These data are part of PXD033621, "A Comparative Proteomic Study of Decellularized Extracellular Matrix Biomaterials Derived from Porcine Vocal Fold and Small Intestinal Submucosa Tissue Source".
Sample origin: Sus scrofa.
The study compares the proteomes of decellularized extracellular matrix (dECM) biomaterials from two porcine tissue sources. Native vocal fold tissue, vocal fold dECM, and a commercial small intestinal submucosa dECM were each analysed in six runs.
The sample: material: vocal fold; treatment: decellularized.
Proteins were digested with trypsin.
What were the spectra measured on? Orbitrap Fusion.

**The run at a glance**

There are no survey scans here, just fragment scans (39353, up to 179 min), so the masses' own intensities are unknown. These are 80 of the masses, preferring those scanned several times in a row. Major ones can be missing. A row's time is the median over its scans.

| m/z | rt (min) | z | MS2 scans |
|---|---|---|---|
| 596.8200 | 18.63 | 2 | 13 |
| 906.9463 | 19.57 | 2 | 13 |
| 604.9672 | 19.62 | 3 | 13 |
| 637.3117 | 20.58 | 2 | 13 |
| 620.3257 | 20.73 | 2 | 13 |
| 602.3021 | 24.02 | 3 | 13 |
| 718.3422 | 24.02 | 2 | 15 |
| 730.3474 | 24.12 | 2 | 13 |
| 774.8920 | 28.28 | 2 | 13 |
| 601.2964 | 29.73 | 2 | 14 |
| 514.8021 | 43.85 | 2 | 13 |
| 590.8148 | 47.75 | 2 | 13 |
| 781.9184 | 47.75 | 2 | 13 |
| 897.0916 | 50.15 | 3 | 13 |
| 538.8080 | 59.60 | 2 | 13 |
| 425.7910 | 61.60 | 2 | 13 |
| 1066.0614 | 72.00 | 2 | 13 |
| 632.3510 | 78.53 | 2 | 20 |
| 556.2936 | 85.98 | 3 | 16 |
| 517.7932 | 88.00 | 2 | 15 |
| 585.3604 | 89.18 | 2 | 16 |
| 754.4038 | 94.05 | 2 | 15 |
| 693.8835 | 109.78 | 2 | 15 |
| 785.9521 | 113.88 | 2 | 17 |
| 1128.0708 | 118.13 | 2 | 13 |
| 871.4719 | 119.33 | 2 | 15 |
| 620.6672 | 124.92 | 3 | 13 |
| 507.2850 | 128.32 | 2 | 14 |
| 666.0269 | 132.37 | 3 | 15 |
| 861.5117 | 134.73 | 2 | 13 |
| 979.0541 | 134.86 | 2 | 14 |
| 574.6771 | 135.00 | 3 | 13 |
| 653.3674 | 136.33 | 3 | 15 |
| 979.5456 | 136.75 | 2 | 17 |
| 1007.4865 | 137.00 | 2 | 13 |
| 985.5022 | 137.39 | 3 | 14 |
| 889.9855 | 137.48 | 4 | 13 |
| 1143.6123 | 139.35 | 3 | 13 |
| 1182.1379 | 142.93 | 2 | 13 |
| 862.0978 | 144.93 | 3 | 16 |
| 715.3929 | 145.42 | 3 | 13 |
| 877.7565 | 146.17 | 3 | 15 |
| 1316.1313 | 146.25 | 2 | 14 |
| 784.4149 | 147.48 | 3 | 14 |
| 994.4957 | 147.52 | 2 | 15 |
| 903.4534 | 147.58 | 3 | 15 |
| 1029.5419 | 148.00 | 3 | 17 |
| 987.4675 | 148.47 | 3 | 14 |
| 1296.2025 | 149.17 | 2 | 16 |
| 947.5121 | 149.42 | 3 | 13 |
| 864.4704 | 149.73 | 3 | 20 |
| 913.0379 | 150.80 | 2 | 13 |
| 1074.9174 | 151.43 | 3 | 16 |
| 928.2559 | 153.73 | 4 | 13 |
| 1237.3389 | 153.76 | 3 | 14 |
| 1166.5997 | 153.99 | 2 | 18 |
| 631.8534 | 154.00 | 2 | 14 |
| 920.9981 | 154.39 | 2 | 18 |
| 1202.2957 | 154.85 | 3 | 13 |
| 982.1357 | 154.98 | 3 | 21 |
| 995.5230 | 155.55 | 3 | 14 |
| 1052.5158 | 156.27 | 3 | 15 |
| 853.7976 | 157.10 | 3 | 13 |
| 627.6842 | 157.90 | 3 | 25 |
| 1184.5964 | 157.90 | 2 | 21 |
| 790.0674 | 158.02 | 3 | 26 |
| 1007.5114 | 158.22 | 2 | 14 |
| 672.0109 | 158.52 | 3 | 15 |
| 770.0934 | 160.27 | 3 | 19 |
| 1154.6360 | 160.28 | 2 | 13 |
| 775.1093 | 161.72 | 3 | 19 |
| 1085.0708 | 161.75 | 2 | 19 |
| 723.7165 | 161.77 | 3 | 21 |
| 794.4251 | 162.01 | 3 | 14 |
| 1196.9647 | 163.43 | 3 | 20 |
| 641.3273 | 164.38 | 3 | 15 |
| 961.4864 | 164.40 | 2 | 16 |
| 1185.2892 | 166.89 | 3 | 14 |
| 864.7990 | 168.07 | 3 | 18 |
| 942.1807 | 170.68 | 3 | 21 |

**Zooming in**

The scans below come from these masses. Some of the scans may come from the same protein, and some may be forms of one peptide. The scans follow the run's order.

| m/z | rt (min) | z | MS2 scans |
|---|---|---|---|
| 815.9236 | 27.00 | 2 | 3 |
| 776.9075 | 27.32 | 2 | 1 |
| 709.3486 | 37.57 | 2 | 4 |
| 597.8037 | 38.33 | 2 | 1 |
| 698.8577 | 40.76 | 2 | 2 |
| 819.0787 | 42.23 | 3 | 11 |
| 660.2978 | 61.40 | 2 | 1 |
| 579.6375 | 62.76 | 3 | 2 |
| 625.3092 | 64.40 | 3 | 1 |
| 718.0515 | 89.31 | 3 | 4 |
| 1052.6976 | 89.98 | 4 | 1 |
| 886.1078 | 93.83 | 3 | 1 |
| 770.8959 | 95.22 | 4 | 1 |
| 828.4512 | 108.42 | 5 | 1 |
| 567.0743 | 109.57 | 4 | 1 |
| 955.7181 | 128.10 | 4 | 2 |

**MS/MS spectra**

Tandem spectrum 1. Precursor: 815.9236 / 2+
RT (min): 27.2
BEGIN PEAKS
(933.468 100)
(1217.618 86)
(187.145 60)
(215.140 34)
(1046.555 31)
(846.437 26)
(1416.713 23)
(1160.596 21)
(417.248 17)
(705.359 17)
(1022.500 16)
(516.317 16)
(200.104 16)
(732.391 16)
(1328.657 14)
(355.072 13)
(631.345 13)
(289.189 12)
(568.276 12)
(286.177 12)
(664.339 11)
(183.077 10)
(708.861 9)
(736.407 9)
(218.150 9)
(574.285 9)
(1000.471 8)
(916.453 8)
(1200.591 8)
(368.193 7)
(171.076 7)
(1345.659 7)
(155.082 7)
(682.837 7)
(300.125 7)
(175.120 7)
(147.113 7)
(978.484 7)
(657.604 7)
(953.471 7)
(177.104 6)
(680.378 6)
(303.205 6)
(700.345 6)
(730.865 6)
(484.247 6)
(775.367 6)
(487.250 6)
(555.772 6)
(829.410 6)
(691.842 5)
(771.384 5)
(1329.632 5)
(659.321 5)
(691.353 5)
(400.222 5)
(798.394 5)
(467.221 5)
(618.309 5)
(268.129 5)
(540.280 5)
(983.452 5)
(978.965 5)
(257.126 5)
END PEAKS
Ions assigned: 147.113 (y1), 218.150 (y2), 289.189 (y3), 417.248 (y4), 516.317 (y5), 631.345 (y6), 732.391 (y7), 846.437 (y8), 933.468 (y9), 1046.555 (y10), 1160.596 (y11), 1217.618 (y12), 1416.713 (y14), 708.861 (y14^2), 215.140 (b2), 286.177 (b3), 400.222 (y4-NH3), 829.410 (y8-NH3), 1200.591 (y12-NH3), 1328.657 (y13-NH3), 664.339 (y13-H2O^2), 700.345 (y14-NH3^2), 568.276 (b6-NH3), 680.378 (b7-H2O), 187.145 (a2), 200.104 (int(AQ)), 257.126 (int(AQG))
Best match: TIAQGNLSNTDVQAAK
Probability correct: 0.99
Lower-ranked matches: n/a
Source protein: Cytochrome b-c1 complex subunit 2, mitochondrial (A0A480ZC83)

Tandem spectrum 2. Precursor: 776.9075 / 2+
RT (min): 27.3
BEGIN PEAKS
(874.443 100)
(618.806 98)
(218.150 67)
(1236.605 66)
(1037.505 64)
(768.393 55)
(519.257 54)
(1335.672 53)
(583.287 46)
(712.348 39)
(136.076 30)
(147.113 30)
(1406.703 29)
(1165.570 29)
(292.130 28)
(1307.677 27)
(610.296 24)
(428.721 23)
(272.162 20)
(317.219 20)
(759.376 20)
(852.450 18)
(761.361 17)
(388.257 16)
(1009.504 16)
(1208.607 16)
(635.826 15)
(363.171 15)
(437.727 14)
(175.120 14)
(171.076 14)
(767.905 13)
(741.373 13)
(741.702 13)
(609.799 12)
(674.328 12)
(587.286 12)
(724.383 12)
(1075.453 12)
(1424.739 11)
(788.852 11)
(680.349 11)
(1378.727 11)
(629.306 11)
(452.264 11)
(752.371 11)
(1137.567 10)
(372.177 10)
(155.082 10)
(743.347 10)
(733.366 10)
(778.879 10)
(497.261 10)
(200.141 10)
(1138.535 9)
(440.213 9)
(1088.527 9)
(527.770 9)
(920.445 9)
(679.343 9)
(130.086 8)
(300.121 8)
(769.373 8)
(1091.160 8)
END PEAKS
Ions assigned: 147.113 (y1), 218.150 (y2), 317.219 (y3), 388.257 (y4), 587.286 (b6), 674.328 (b7), 761.361 (b8), 874.443 (b9), 437.727 (b9^2), 1037.505 (b10), 519.257 (b10^2), 1165.570 (b11), 583.287 (b11^2), 1236.605 (b12), 618.806 (b12^2), 1335.672 (b13), 1406.703 (b14), 130.086 (y1-NH3), 200.141 (y2-H2O), 1378.727 (y14-H2O), 743.347 (b8-H2O), 372.177 (b8-H2O^2), 428.721 (b9-H2O^2), 609.799 (b12-H2O^2), 610.296 (b12-NH3^2), 733.366 (a8), 1137.567 (a11), 1208.607 (a12), 1307.677 (a13), 767.905 (parent-H2O^2), 768.393 (parent-NH3^2), 292.130 (int(YQ)), 363.171 (int(YQA)), 136.076 (Imm-Y)
Best match: RGSNATSSLYQAVAK
Probability correct: 0.99
Lower-ranked matches: n/a
Source protein: Cytochrome b-c1 complex subunit 2, mitochondrial (A0A480ZC83)

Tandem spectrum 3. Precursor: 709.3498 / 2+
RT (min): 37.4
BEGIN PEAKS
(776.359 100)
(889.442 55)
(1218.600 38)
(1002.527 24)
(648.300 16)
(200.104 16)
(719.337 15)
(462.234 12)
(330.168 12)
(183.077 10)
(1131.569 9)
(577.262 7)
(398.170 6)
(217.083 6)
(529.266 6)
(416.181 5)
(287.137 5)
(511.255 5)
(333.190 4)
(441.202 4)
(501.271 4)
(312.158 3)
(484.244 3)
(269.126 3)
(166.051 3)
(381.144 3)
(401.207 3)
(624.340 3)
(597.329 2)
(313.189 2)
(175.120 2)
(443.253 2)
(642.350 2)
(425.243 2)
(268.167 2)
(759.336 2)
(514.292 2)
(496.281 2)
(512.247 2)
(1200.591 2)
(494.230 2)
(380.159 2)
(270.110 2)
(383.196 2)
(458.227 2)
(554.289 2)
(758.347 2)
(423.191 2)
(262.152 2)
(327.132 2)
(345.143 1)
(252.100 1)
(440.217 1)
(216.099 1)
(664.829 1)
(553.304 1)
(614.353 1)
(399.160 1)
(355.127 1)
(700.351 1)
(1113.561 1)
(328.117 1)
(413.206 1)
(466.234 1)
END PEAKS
Ions assigned: 175.120 (y1), 262.152 (y2), 333.190 (y3), 462.234 (y4), 577.262 (y5), 648.300 (y6), 719.337 (y7), 776.359 (y8), 889.442 (y9), 1002.527 (y10), 1131.569 (y11), 1218.600 (y12), 200.104 (b2), 287.137 (b3), 416.181 (b4), 529.266 (b5), 642.350 (b6), 758.347 (y8-H2O), 759.336 (y8-NH3), 1113.561 (y11-H2O), 1200.591 (y12-H2O), 664.829 (y13-H2O^2), 183.077 (b2-NH3), 269.126 (b3-H2O), 270.110 (b3-NH3), 398.170 (b4-H2O), 511.255 (b5-H2O), 624.340 (b6-H2O), 501.271 (a5), 614.353 (a6), 700.351 (parent-H2O^2), 216.099 (int(QS)), 217.083 (int(SE)), 312.158 (int(SEL-H2O)), 313.189 (int(LGAA)), 327.132 (int(QSE-H2O)), 330.168 (int(SEL)), 345.143 (int(QSE)), 443.253 (int(SELL)), 458.227 (int(QSEL))
Best match: AQSELLGAADEASR
Probability correct: 0.99
Lower-ranked matches: n/a
Source protein: ATP synthase F(1) complex subunit delta, mitochondrial (A0A8D1ULM4)

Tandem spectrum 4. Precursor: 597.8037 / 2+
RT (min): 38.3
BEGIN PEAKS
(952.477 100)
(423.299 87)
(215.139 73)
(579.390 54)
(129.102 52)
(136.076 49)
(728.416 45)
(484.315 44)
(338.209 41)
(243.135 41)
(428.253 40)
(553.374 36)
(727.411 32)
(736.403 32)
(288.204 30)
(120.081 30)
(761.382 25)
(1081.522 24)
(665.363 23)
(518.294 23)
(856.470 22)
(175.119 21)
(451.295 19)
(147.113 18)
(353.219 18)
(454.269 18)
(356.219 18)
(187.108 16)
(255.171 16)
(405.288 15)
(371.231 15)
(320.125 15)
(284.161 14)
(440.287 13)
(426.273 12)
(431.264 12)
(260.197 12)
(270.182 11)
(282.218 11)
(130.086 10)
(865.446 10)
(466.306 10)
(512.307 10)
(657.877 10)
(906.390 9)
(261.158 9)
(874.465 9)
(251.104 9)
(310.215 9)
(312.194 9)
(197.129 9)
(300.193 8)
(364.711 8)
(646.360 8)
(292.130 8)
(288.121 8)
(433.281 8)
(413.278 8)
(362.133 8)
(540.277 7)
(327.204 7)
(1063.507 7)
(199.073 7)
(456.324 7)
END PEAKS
Ions assigned: 147.113 (y1), 261.158 (y2), 431.264 (y4), 518.294 (y5), 665.363 (y6), 736.403 (y7), 865.446 (y8), 952.477 (y9), 1081.522 (y10), 243.135 (b2), 129.102 (y1-H2O), 130.086 (y1-NH3), 1063.507 (y10-H2O), 215.139 (a2), 288.121 (int(SEA)), 292.130 (int(FSG)), 120.081 (Imm-F)
Best match: IESEAFSGLNK
Probability correct: 0.99
Lower-ranked matches: n/a
Source protein: Leucine-rich repeat-containing protein 17 (LRRC17, A0A4X1VDG5)

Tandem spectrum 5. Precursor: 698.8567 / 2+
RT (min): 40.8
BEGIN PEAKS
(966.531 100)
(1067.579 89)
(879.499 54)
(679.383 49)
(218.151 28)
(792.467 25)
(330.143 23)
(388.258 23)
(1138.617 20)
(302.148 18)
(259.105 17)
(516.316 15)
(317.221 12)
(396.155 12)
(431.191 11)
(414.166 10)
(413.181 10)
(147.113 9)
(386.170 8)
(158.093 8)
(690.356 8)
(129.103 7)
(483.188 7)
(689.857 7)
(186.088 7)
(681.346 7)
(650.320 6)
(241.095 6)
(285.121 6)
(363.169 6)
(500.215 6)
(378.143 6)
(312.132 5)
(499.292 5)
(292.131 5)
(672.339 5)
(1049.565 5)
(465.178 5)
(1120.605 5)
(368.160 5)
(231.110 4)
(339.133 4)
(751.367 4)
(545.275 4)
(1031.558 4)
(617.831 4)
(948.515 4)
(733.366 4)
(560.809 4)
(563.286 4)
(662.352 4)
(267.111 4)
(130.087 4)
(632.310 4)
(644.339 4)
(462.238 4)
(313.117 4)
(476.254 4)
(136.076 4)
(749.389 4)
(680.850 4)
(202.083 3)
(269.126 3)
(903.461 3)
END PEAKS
Against scan 2, this peptide measures about 156.10 Da lighter. The peaks in common include that scan's y1, y2, y3 and y4. Shifted by that mass: scan 2's b6 to 431.191 (b5 here).
Ions assigned: 147.113 (y1), 218.151 (y2), 317.221 (y3), 388.258 (y4), 516.316 (y5), 679.383 (y6), 792.467 (y7), 879.499 (y8), 966.531 (y9), 1067.579 (y10), 1138.617 (y11), 259.105 (b3), 330.143 (b4), 431.191 (b5), 129.103 (y1-H2O), 130.087 (y1-NH3), 499.292 (y5-NH3), 662.352 (y6-NH3), 948.515 (y9-H2O), 1049.565 (y10-H2O), 1120.605 (y11-H2O), 560.809 (y11-H2O^2), 617.831 (y12-H2O^2), 241.095 (b3-H2O), 312.132 (b4-H2O), 313.117 (b4-NH3), 413.181 (b5-H2O), 414.166 (b5-NH3), 500.215 (b6-H2O), 231.110 (a3), 302.148 (a4), 689.857 (parent-H2O^2), 158.093 (int(NA-CO)), 186.088 (int(NA)), 202.083 (int(SN)), 292.131 (int(YQ)), 363.169 (int(YQA)), 462.238 (int(YQAV)), 476.254 (int(LYQA)), 136.076 (Imm-Y), 690.356 (parent-H2O^2 M+1)
Best match: GSNATSSLYQAVAK
Probability correct: 0.99
Lower-ranked matches: n/a
Source protein: Cytochrome b-c1 complex subunit 2, mitochondrial (A0A480ZC83)

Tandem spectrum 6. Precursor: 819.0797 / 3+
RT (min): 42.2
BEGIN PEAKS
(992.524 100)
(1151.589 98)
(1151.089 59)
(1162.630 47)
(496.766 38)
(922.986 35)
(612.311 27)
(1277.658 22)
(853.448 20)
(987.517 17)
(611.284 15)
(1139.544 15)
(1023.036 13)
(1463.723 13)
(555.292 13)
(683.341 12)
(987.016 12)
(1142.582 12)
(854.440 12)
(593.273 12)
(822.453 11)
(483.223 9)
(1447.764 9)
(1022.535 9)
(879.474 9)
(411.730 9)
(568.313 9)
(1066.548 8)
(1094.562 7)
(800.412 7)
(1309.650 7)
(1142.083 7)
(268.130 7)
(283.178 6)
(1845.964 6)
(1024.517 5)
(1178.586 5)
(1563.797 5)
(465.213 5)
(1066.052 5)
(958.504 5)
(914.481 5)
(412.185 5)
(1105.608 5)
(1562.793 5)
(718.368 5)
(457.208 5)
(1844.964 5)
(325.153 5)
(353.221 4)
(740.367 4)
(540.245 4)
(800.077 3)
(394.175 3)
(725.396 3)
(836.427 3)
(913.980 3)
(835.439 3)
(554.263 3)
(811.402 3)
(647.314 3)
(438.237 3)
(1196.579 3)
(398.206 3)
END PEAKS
Ions assigned: none made
Best match: no peptide assigned

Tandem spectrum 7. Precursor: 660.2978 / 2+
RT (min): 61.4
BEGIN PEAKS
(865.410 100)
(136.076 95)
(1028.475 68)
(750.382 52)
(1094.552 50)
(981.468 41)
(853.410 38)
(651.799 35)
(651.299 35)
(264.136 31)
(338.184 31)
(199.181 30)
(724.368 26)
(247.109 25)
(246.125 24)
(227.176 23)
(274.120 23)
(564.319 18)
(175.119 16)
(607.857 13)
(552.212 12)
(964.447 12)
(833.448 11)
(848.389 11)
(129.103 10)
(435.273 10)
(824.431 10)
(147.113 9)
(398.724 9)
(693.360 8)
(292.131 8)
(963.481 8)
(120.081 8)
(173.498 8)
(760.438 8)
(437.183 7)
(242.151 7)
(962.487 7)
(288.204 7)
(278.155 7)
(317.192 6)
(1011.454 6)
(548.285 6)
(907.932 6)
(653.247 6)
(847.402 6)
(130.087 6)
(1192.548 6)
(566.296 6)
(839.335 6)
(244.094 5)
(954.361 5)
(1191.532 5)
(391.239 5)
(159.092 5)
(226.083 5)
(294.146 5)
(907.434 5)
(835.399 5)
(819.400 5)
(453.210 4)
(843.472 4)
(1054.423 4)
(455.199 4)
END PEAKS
Ions assigned: 175.119 (y1), 288.204 (y2), 435.273 (y3), 564.319 (y4), 693.360 (y5), 750.382 (y6), 865.410 (y7), 1028.475 (y8), 1191.532 (y9), 292.131 (b2), 455.199 (b3), 847.402 (y7-H2O), 848.389 (y7-NH3), 1011.454 (y8-NH3), 274.120 (b2-H2O), 437.183 (b3-H2O), 552.212 (b4-H2O), 264.136 (a2), 651.299 (parent-H2O^2), 120.081 (Imm-F), 136.076 (Imm-Y), 651.799 (parent-H2O^2 M+1)
Best match: QYYN[Deamidated]GEEFLR
Probability correct: 0.99
Lower-ranked matches: n/a
Source protein: MHC class II histocompatibility antigen SLA-DRB1 (SLA-DRB1, A0A287BF11)

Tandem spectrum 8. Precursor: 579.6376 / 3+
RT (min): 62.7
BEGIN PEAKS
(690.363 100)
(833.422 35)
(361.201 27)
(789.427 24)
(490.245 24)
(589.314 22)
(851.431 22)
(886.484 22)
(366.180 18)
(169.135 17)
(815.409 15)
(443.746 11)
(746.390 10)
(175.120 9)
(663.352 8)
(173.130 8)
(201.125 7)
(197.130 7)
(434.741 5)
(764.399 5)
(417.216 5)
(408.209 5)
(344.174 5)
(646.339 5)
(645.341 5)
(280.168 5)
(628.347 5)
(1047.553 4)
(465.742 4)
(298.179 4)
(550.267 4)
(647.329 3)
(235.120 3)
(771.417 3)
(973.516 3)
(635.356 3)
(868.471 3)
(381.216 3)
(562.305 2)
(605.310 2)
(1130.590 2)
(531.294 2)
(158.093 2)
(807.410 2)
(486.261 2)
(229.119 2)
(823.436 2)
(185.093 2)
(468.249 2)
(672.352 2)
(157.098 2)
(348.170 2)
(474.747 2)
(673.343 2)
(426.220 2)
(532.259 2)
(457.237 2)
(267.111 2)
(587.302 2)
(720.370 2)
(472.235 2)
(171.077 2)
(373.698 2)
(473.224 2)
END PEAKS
Ions assigned: 175.120 (y1), 361.201 (y2), 490.245 (y3), 589.314 (y4), 690.363 (y5), 789.427 (y6), 886.484 (y7), 443.746 (y7^2), 973.516 (y8), 229.119 (b2), 366.180 (b3), 550.267 (b5), 663.352 (b6), 764.399 (b7), 851.431 (b8), 426.220 (b8^2), 474.747 (b9^2), 1047.553 (b10), 158.093 (y1-NH3), 344.174 (y2-NH3), 472.235 (y3-H2O), 672.352 (y5-H2O), 771.417 (y6-H2O), 868.471 (y7-H2O), 434.741 (y7-H2O^2), 348.170 (b3-H2O), 532.259 (b5-H2O), 645.341 (b6-H2O), 746.390 (b7-H2O), 373.698 (b7-H2O^2), 833.422 (b8-H2O), 417.216 (b8-H2O^2), 465.742 (b9-H2O^2), 1130.590 (b11-H2O), 201.125 (a2), 635.356 (a6), 823.436 (a8), 157.098 (int(PS-CO)), 169.135 (int(PV-CO)), 185.093 (int(PS)), 197.130 (int(PV)), 235.120 (int(HP)), 267.111 (int(EH)), 280.168 (int(PSL-H2O)), 298.179 (int(PSL)), 486.261 (int(PSLTS))
Best match: VEHPSLTSPVTVEWR
Probability correct: 0.99
Lower-ranked matches: n/a
Source protein: MHC class II histocompatibility antigen SLA-DRB1 (SLA-DRB1, A0A287BF11)

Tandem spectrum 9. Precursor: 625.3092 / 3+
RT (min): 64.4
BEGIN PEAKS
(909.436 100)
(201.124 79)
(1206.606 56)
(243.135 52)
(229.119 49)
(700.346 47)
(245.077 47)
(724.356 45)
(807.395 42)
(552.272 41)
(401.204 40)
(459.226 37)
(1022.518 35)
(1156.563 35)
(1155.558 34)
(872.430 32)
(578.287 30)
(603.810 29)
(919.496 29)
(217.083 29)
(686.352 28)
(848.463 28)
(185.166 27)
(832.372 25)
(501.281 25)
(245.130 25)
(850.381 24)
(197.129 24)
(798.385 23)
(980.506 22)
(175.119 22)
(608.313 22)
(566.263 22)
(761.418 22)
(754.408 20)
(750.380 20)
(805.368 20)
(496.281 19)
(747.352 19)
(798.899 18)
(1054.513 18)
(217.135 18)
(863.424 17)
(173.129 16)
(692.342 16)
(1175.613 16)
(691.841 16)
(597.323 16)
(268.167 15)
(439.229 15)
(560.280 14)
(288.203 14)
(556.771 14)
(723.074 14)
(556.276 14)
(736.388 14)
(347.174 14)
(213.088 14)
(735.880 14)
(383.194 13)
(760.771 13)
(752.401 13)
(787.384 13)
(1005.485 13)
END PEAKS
Ions assigned: 347.174 (b3), 245.130 (b5^2), 747.352 (b8), 459.226 (b10^2), 1054.513 (b11), 1155.558 (b12), 578.287 (b12^2), 700.346 (b14^2), 807.395 (b16^2), 243.135 (y2-H2O), 691.841 (b14-NH3^2), 798.385 (b16-H2O^2), 692.342 (b14-NH3^2 M+1), 1156.563 (b12 M+1)
Best match: KSMAASGNLGHTPFVDEL
Probability correct: 0.90
Lower-ranked matches: n/a
Source protein: Cytochrome b-c1 complex subunit 2, mitochondrial (A0A480ZC83)

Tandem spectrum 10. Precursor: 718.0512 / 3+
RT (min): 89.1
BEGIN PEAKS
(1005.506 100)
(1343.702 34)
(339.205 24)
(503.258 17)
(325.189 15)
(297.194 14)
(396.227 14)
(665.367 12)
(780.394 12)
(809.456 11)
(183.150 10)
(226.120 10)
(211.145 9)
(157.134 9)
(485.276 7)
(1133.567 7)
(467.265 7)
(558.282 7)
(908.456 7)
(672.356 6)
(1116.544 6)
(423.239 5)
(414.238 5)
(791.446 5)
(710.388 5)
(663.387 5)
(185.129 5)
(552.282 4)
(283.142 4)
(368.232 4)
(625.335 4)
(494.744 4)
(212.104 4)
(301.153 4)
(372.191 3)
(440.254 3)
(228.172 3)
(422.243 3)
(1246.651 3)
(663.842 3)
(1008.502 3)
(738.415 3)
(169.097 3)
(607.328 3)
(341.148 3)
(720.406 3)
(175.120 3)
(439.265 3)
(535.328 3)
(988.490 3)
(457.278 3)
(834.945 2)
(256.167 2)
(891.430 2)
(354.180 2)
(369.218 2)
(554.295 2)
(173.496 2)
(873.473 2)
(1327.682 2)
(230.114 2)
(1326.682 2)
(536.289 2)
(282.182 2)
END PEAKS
Ions assigned: 175.120 (y1), 423.239 (y3), 552.282 (y4), 665.367 (y5), 780.394 (y6), 908.456 (y7), 1005.506 (y8), 503.258 (y8^2), 1133.567 (y9), 1246.651 (y10), 1343.702 (y11), 672.356 (y11^2), 185.129 (b2), 256.167 (b3), 414.238 (b5), 485.276 (b6), 710.388 (b9), 809.456 (b10), 891.430 (y7-NH3), 988.490 (y8-NH3), 494.744 (y8-NH3^2), 1116.544 (y9-NH3), 558.282 (y9-H2O^2), 1326.682 (y11-NH3), 663.842 (y11-NH3^2), 325.189 (b4-H2O), 396.227 (b5-H2O), 467.265 (b6-H2O), 791.446 (b10-H2O), 157.134 (a2), 228.172 (a3), 457.278 (a6), 169.097 (int(AP)), 183.150 (int(PL-CO)), 211.145 (int(PL)), 212.104 (int(ASA-H2O)), 226.120 (int(QP)), 230.114 (int(ASA)), 301.153 (int(ASAA)), 339.205 (int(PLQ)), 341.148 (int(PQD)), 354.180 (int(QPQ)), 422.243 (int(PAGVP)), 535.328 (int(PAGVPL)), 1327.682 (y11-NH3 M+1)
Best match: ALASAAPAGVPLQPQDLEFTR
Probability correct: 0.99
Lower-ranked matches: n/a
Source protein: Cytochrome b-c1 complex subunit 2, mitochondrial (A0A480ZC83)

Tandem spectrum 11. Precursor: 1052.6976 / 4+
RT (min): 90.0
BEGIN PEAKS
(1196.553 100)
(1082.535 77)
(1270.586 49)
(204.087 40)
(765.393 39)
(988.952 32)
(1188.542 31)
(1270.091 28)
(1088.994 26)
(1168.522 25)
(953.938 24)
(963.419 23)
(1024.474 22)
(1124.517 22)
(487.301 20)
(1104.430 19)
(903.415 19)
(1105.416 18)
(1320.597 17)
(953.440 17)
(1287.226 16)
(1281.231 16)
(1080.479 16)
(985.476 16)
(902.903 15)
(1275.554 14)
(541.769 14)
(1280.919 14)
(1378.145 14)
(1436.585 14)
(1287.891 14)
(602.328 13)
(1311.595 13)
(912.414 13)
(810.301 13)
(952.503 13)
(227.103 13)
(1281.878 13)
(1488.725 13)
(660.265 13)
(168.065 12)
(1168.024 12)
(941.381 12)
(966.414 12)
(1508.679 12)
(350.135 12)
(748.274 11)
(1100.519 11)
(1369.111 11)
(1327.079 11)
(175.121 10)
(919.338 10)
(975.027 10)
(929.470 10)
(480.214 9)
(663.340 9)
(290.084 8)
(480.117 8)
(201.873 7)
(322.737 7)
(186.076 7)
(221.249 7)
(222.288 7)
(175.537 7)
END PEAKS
Ions assigned: 175.121 (y1), 487.301 (y4), 602.328 (y5), 765.393 (y6), 985.476 (y8), 1082.535 (y9), 541.769 (y9^2), 1196.553 (y10), 902.903 (y15^2), 953.440 (y16^2), 988.952 (y17^2), 1024.474 (y18^2), 1088.994 (y19^2), 1124.517 (y20^2), 1168.024 (y21^2), 1270.091 (y23^2), 1320.597 (y24^2), 350.135 (b3), 748.274 (b7), 919.338 (b9), 1105.416 (b10), 1080.479 (y19-NH3^2), 1311.595 (y24-H2O^2), 1369.111 (y25-NH3^2), 227.103 (int(PE)), 953.938 (y16^2 M+1), 1168.522 (y21^2 M+1), 1270.586 (y23^2 M+1)
Best match: ADYPEGDGNWAN[Deamidated]YNTFGSAEAATSDDYKNPGYYDIQAR
Probability correct: 0.45
Lower-ranked matches: ADYPEGDGNWANYN[Deamidated]TFGSAEAATSDDYKNPGYYDIQAR (prob. 0.35); anything else (prob. 0.20)
Source protein: Fibrinogen C-terminal domain-containing protein (A0A8D1TKU1), if the peptide is right

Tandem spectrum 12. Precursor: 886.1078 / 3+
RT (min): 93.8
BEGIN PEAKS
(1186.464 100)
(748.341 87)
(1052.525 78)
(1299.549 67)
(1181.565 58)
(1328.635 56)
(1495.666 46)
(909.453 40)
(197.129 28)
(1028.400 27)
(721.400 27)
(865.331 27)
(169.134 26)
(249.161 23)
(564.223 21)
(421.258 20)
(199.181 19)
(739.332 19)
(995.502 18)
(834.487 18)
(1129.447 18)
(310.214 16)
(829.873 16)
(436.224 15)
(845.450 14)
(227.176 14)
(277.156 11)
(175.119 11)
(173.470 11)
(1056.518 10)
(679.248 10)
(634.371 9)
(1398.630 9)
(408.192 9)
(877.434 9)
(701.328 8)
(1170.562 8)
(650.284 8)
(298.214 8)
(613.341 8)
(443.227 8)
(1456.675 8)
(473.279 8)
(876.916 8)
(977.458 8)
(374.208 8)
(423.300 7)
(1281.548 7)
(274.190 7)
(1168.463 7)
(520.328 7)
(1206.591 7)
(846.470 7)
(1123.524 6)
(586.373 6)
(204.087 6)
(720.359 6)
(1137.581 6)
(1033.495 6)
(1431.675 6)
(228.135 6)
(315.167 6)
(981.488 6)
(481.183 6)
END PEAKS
Ions assigned: 436.224 (y4), 909.453 (y8), 1056.518 (y9), 1170.562 (y10), 1431.675 (y13), 227.176 (b2), 298.214 (b3), 845.450 (y8-CH4SO), 199.181 (a2)
Best match: LIAVDISPVESTSSSNFPNYVAAM[Oxidation]K
Probability correct: 0.90
Lower-ranked matches: n/a
Source protein: sn-1-specific diacylglycerol lipase ABHD11 (A0A8D0ZIS6)
Probable second peptide in the scan: IYPVLGTYWDNC[Carboxymethyl]NR [z=2] - 175.119 (y1), 277.156 (b2), 374.208 (b3), 473.279 (b4), 564.223 (y4), 679.248 (y5), 865.331 (y6), 1028.400 (y7), 1129.447 (y8), 1186.464 (y9), 1299.549 (y10), 1495.666 (y12)

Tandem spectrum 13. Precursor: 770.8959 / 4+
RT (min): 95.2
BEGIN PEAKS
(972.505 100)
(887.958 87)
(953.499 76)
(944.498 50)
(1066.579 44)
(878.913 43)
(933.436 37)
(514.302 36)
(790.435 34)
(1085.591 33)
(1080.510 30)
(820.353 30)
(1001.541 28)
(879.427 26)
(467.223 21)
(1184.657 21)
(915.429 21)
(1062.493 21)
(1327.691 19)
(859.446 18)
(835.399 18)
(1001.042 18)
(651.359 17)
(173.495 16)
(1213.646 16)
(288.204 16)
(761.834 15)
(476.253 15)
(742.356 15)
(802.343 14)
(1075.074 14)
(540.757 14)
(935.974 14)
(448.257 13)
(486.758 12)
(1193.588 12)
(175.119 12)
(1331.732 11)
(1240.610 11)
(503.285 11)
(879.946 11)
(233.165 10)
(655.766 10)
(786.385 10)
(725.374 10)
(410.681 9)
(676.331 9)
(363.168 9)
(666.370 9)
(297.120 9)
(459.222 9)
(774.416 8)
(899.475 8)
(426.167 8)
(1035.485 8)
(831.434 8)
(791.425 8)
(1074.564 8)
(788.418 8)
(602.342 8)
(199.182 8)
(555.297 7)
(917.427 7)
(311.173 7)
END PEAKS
Ions assigned: 175.119 (y1), 288.204 (y2), 514.302 (y4), 651.359 (y5), 788.418 (y6), 972.505 (y8), 486.758 (y8^2), 1085.591 (y9), 1184.657 (y10), 1331.732 (y11), 666.370 (y11^2), 859.446 (y15^2), 887.958 (y16^2), 944.498 (y17^2), 1001.042 (y18^2), 1074.564 (y19^2), 820.353 (b8), 933.436 (b9), 1080.510 (b10), 1193.588 (b11), 802.343 (b8-H2O), 915.429 (b9-H2O), 1062.493 (b10-H2O), 363.168 (int(SQF)), 1001.541 (y18^2 M+1), 1075.074 (y19^2 M+1)
Best match: QESYSGPALFLIGGNSQFVLPSHHPEIR
Probability correct: 0.99
Lower-ranked matches: n/a
Source protein: sn-1-specific diacylglycerol lipase ABHD11 (A0A8D0ZIS6)

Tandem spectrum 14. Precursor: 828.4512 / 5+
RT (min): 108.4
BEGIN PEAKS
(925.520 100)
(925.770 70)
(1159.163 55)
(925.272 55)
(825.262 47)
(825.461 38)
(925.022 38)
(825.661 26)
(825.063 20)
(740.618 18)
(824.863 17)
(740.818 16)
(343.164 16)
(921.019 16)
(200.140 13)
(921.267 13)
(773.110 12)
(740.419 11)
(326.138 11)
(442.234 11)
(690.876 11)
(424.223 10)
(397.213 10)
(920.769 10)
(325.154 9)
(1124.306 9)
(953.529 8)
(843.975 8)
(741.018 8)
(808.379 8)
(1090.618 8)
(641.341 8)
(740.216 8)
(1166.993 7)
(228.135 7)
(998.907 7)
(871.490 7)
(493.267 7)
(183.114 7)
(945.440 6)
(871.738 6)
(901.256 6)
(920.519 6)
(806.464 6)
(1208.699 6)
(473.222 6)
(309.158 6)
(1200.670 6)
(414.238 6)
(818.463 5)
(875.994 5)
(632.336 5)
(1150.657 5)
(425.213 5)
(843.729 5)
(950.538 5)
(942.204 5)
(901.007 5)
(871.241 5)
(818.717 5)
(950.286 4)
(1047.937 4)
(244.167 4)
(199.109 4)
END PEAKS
Ions assigned: 493.267 (y5), 808.379 (y8), 945.440 (y9), 473.222 (y9^2), 1159.163 (y22^2), 773.110 (y22^3), 1208.699 (y23^2), 942.204 (y27^3), 998.907 (y29^3), 1047.937 (y30^3), 1090.618 (y32^3), 1124.306 (y33^3), 1166.993 (y34^3), 1200.670 (y35^3), 228.135 (b2), 343.164 (b3), 442.234 (b4), 1150.657 (y22-NH3^2), 325.154 (b3-H2O), 326.138 (b3-NH3), 424.223 (b4-H2O), 425.213 (b4-NH3), 200.140 (a2), 414.238 (a4), 824.863 (parent-H2O^5), 825.063 (parent-NH3^5), 825.262 (parent-NH3^5 M+1), 825.461 (parent-NH3^5 M+2), 825.661 (parent-NH3^5 M+3)
Best match: QVDVPTQTGAFGILASHVPTLQVLRPGLVVVHAEDGTTSK
Probability correct: 0.90
Lower-ranked matches: n/a
Source protein: ATP synthase F(1) complex subunit delta, mitochondrial (A0A8D1ULM4)

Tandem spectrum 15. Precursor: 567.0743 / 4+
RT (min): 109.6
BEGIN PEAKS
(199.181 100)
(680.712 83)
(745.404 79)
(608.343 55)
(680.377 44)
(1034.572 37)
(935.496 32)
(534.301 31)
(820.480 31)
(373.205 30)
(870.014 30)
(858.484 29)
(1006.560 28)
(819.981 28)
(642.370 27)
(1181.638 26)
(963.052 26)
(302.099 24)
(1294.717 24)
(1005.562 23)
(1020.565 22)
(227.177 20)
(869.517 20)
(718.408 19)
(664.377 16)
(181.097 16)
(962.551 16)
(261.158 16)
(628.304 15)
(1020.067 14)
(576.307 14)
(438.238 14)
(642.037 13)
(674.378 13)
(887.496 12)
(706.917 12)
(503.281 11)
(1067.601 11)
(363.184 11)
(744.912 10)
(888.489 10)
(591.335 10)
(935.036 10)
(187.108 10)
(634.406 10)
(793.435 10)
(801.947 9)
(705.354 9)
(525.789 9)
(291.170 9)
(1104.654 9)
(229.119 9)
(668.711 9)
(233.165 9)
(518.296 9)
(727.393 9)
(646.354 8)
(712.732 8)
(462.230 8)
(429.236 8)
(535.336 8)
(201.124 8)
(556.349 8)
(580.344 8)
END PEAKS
Ions assigned: 291.170 (y3), 438.238 (y4), 608.343 (y6), 745.404 (y7), 373.205 (y7^2), 858.484 (y8), 1005.562 (y9), 503.281 (y9^2), 819.981 (y15^2), 869.517 (y16^2), 962.551 (y18^2), 642.037 (y18^3), 1020.067 (y19^2), 680.377 (y19^3), 227.177 (b2), 534.301 (y5-NH3), 727.393 (y7-H2O), 1067.601 (y20-H2O^2), 820.480 (b15-H2O^2), 199.181 (a2), 201.124 (int(LD-CO)), 229.119 (int(LD)), 302.099 (int(DGE)), 642.370 (y18^3 M+1), 680.712 (y19^3 M+1), 870.014 (y16^2 M+1), 963.052 (y18^2 M+1), 1006.560 (y9 M+1), 1020.565 (y19^2 M+1)
Best match: LLDGEVARPPLVFLHGLFGSK
Probability correct: 0.99
Lower-ranked matches: n/a
Source protein: sn-1-specific diacylglycerol lipase ABHD11 (A0A8D0ZIS6)

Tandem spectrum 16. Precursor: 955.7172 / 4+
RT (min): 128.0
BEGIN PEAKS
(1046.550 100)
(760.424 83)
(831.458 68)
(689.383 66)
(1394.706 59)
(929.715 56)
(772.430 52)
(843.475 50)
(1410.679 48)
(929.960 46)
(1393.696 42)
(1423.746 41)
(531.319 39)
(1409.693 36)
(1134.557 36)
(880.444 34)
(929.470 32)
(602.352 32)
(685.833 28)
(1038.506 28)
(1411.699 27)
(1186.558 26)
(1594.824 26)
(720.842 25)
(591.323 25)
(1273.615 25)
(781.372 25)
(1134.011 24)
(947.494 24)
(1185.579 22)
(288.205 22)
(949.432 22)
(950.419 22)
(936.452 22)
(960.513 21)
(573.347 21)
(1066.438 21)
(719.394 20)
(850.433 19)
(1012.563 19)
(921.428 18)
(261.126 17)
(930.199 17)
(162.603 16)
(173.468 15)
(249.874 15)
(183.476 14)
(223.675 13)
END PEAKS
Ions assigned: 531.319 (y5), 602.352 (y6), 689.383 (y7), 760.424 (y8), 831.458 (y9), 1046.550 (y11), 1423.746 (y14), 781.372 (b7), 880.444 (b8), 1038.506 (b10), 1185.579 (b11), 685.833 (b13^2), 947.494 (y19-NH3^2), 720.842 (b14-NH3^2), 1134.011 (b22-NH3^2)
Best match: GVHQPFDVSAFNASYSDSGLFGIYTISQAASAGDVIK
Probability correct: 0.90
Lower-ranked matches: n/a
Source protein: Cytochrome b-c1 complex subunit 2, mitochondrial (A0A480ZC83)

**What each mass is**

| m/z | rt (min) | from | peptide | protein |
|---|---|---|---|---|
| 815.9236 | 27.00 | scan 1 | TIAQGNLSNTDVQAAK | Cytochrome b-c1 complex subunit 2, mitochondrial (A0A480ZC83) |
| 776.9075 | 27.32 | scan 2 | RGSNATSSLYQAVAK | Cytochrome b-c1 complex subunit 2, mitochondrial (A0A480ZC83) |
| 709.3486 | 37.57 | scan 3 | AQSELLGAADEASR | ATP synthase F(1) complex subunit delta, mitochondrial (A0A8D1ULM4) |
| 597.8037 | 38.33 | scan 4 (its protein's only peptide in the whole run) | IESEAFSGLNK | LRRC17 (rests on one peptide) |
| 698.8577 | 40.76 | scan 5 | GSNATSSLYQAVAK | Cytochrome b-c1 complex subunit 2, mitochondrial (A0A480ZC83) |
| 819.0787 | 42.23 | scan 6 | not assigned | - |
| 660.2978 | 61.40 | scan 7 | QYYN[Deamidated]GEEFLR | SLA-DRB1 |
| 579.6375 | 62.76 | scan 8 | VEHPSLTSPVTVEWR | SLA-DRB1 |
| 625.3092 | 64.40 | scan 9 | KSMAASGNLGHTPFVDEL | Cytochrome b-c1 complex subunit 2, mitochondrial (A0A480ZC83) |
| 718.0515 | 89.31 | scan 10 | ALASAAPAGVPLQPQDLEFTR | Cytochrome b-c1 complex subunit 2, mitochondrial (A0A480ZC83) |
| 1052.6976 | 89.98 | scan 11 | ADYPEGDGNWAN[Deamidated]YNTFGSAEAATSDDYKNPGYYDIQAR (only a guess) | Fibrinogen C-terminal domain-containing protein (A0A8D1TKU1), if the peptide is right |
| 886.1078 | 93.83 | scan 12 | LIAVDISPVESTSSSNFPNYVAAM[Oxidation]K | sn-1-specific diacylglycerol lipase ABHD11 (A0A8D0ZIS6) |
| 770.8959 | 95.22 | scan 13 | QESYSGPALFLIGGNSQFVLPSHHPEIR | sn-1-specific diacylglycerol lipase ABHD11 (A0A8D0ZIS6) |
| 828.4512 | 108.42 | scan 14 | QVDVPTQTGAFGILASHVPTLQVLRPGLVVVHAEDGTTSK | ATP synthase F(1) complex subunit delta, mitochondrial (A0A8D1ULM4) |
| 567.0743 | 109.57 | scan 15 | LLDGEVARPPLVFLHGLFGSK | sn-1-specific diacylglycerol lipase ABHD11 (A0A8D0ZIS6) |
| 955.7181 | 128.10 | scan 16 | GVHQPFDVSAFNASYSDSGLFGIYTISQAASAGDVIK | Cytochrome b-c1 complex subunit 2, mitochondrial (A0A480ZC83) |

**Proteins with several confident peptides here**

- Scans 1, 2, 5, 9, 10 and 16: 6 peptides of Cytochrome b-c1 complex subunit 2, mitochondrial (A0A480ZC83). These scans cover residues 25-45, 304-355, 363-378 and 439-456 of its 456 residues.
- Scans 3 and 14: 2 peptides of ATP synthase F(1) complex subunit delta, mitochondrial (A0A8D1ULM4). These scans cover residues 68-107 and 148-161 of its 179 residues.
- Scans 7 and 8: 2 peptides of MHC class II histocompatibility antigen SLA-DRB1 (SLA-DRB1, A0A287BF11). These scans cover residues 59-68 and 204-218 of its 315 residues.
- Scans 12, 13 and 15: 3 peptides of sn-1-specific diacylglycerol lipase ABHD11 (A0A8D0ZIS6). These scans cover residues 55-75, 157-181 and 249-276 of its 311 residues.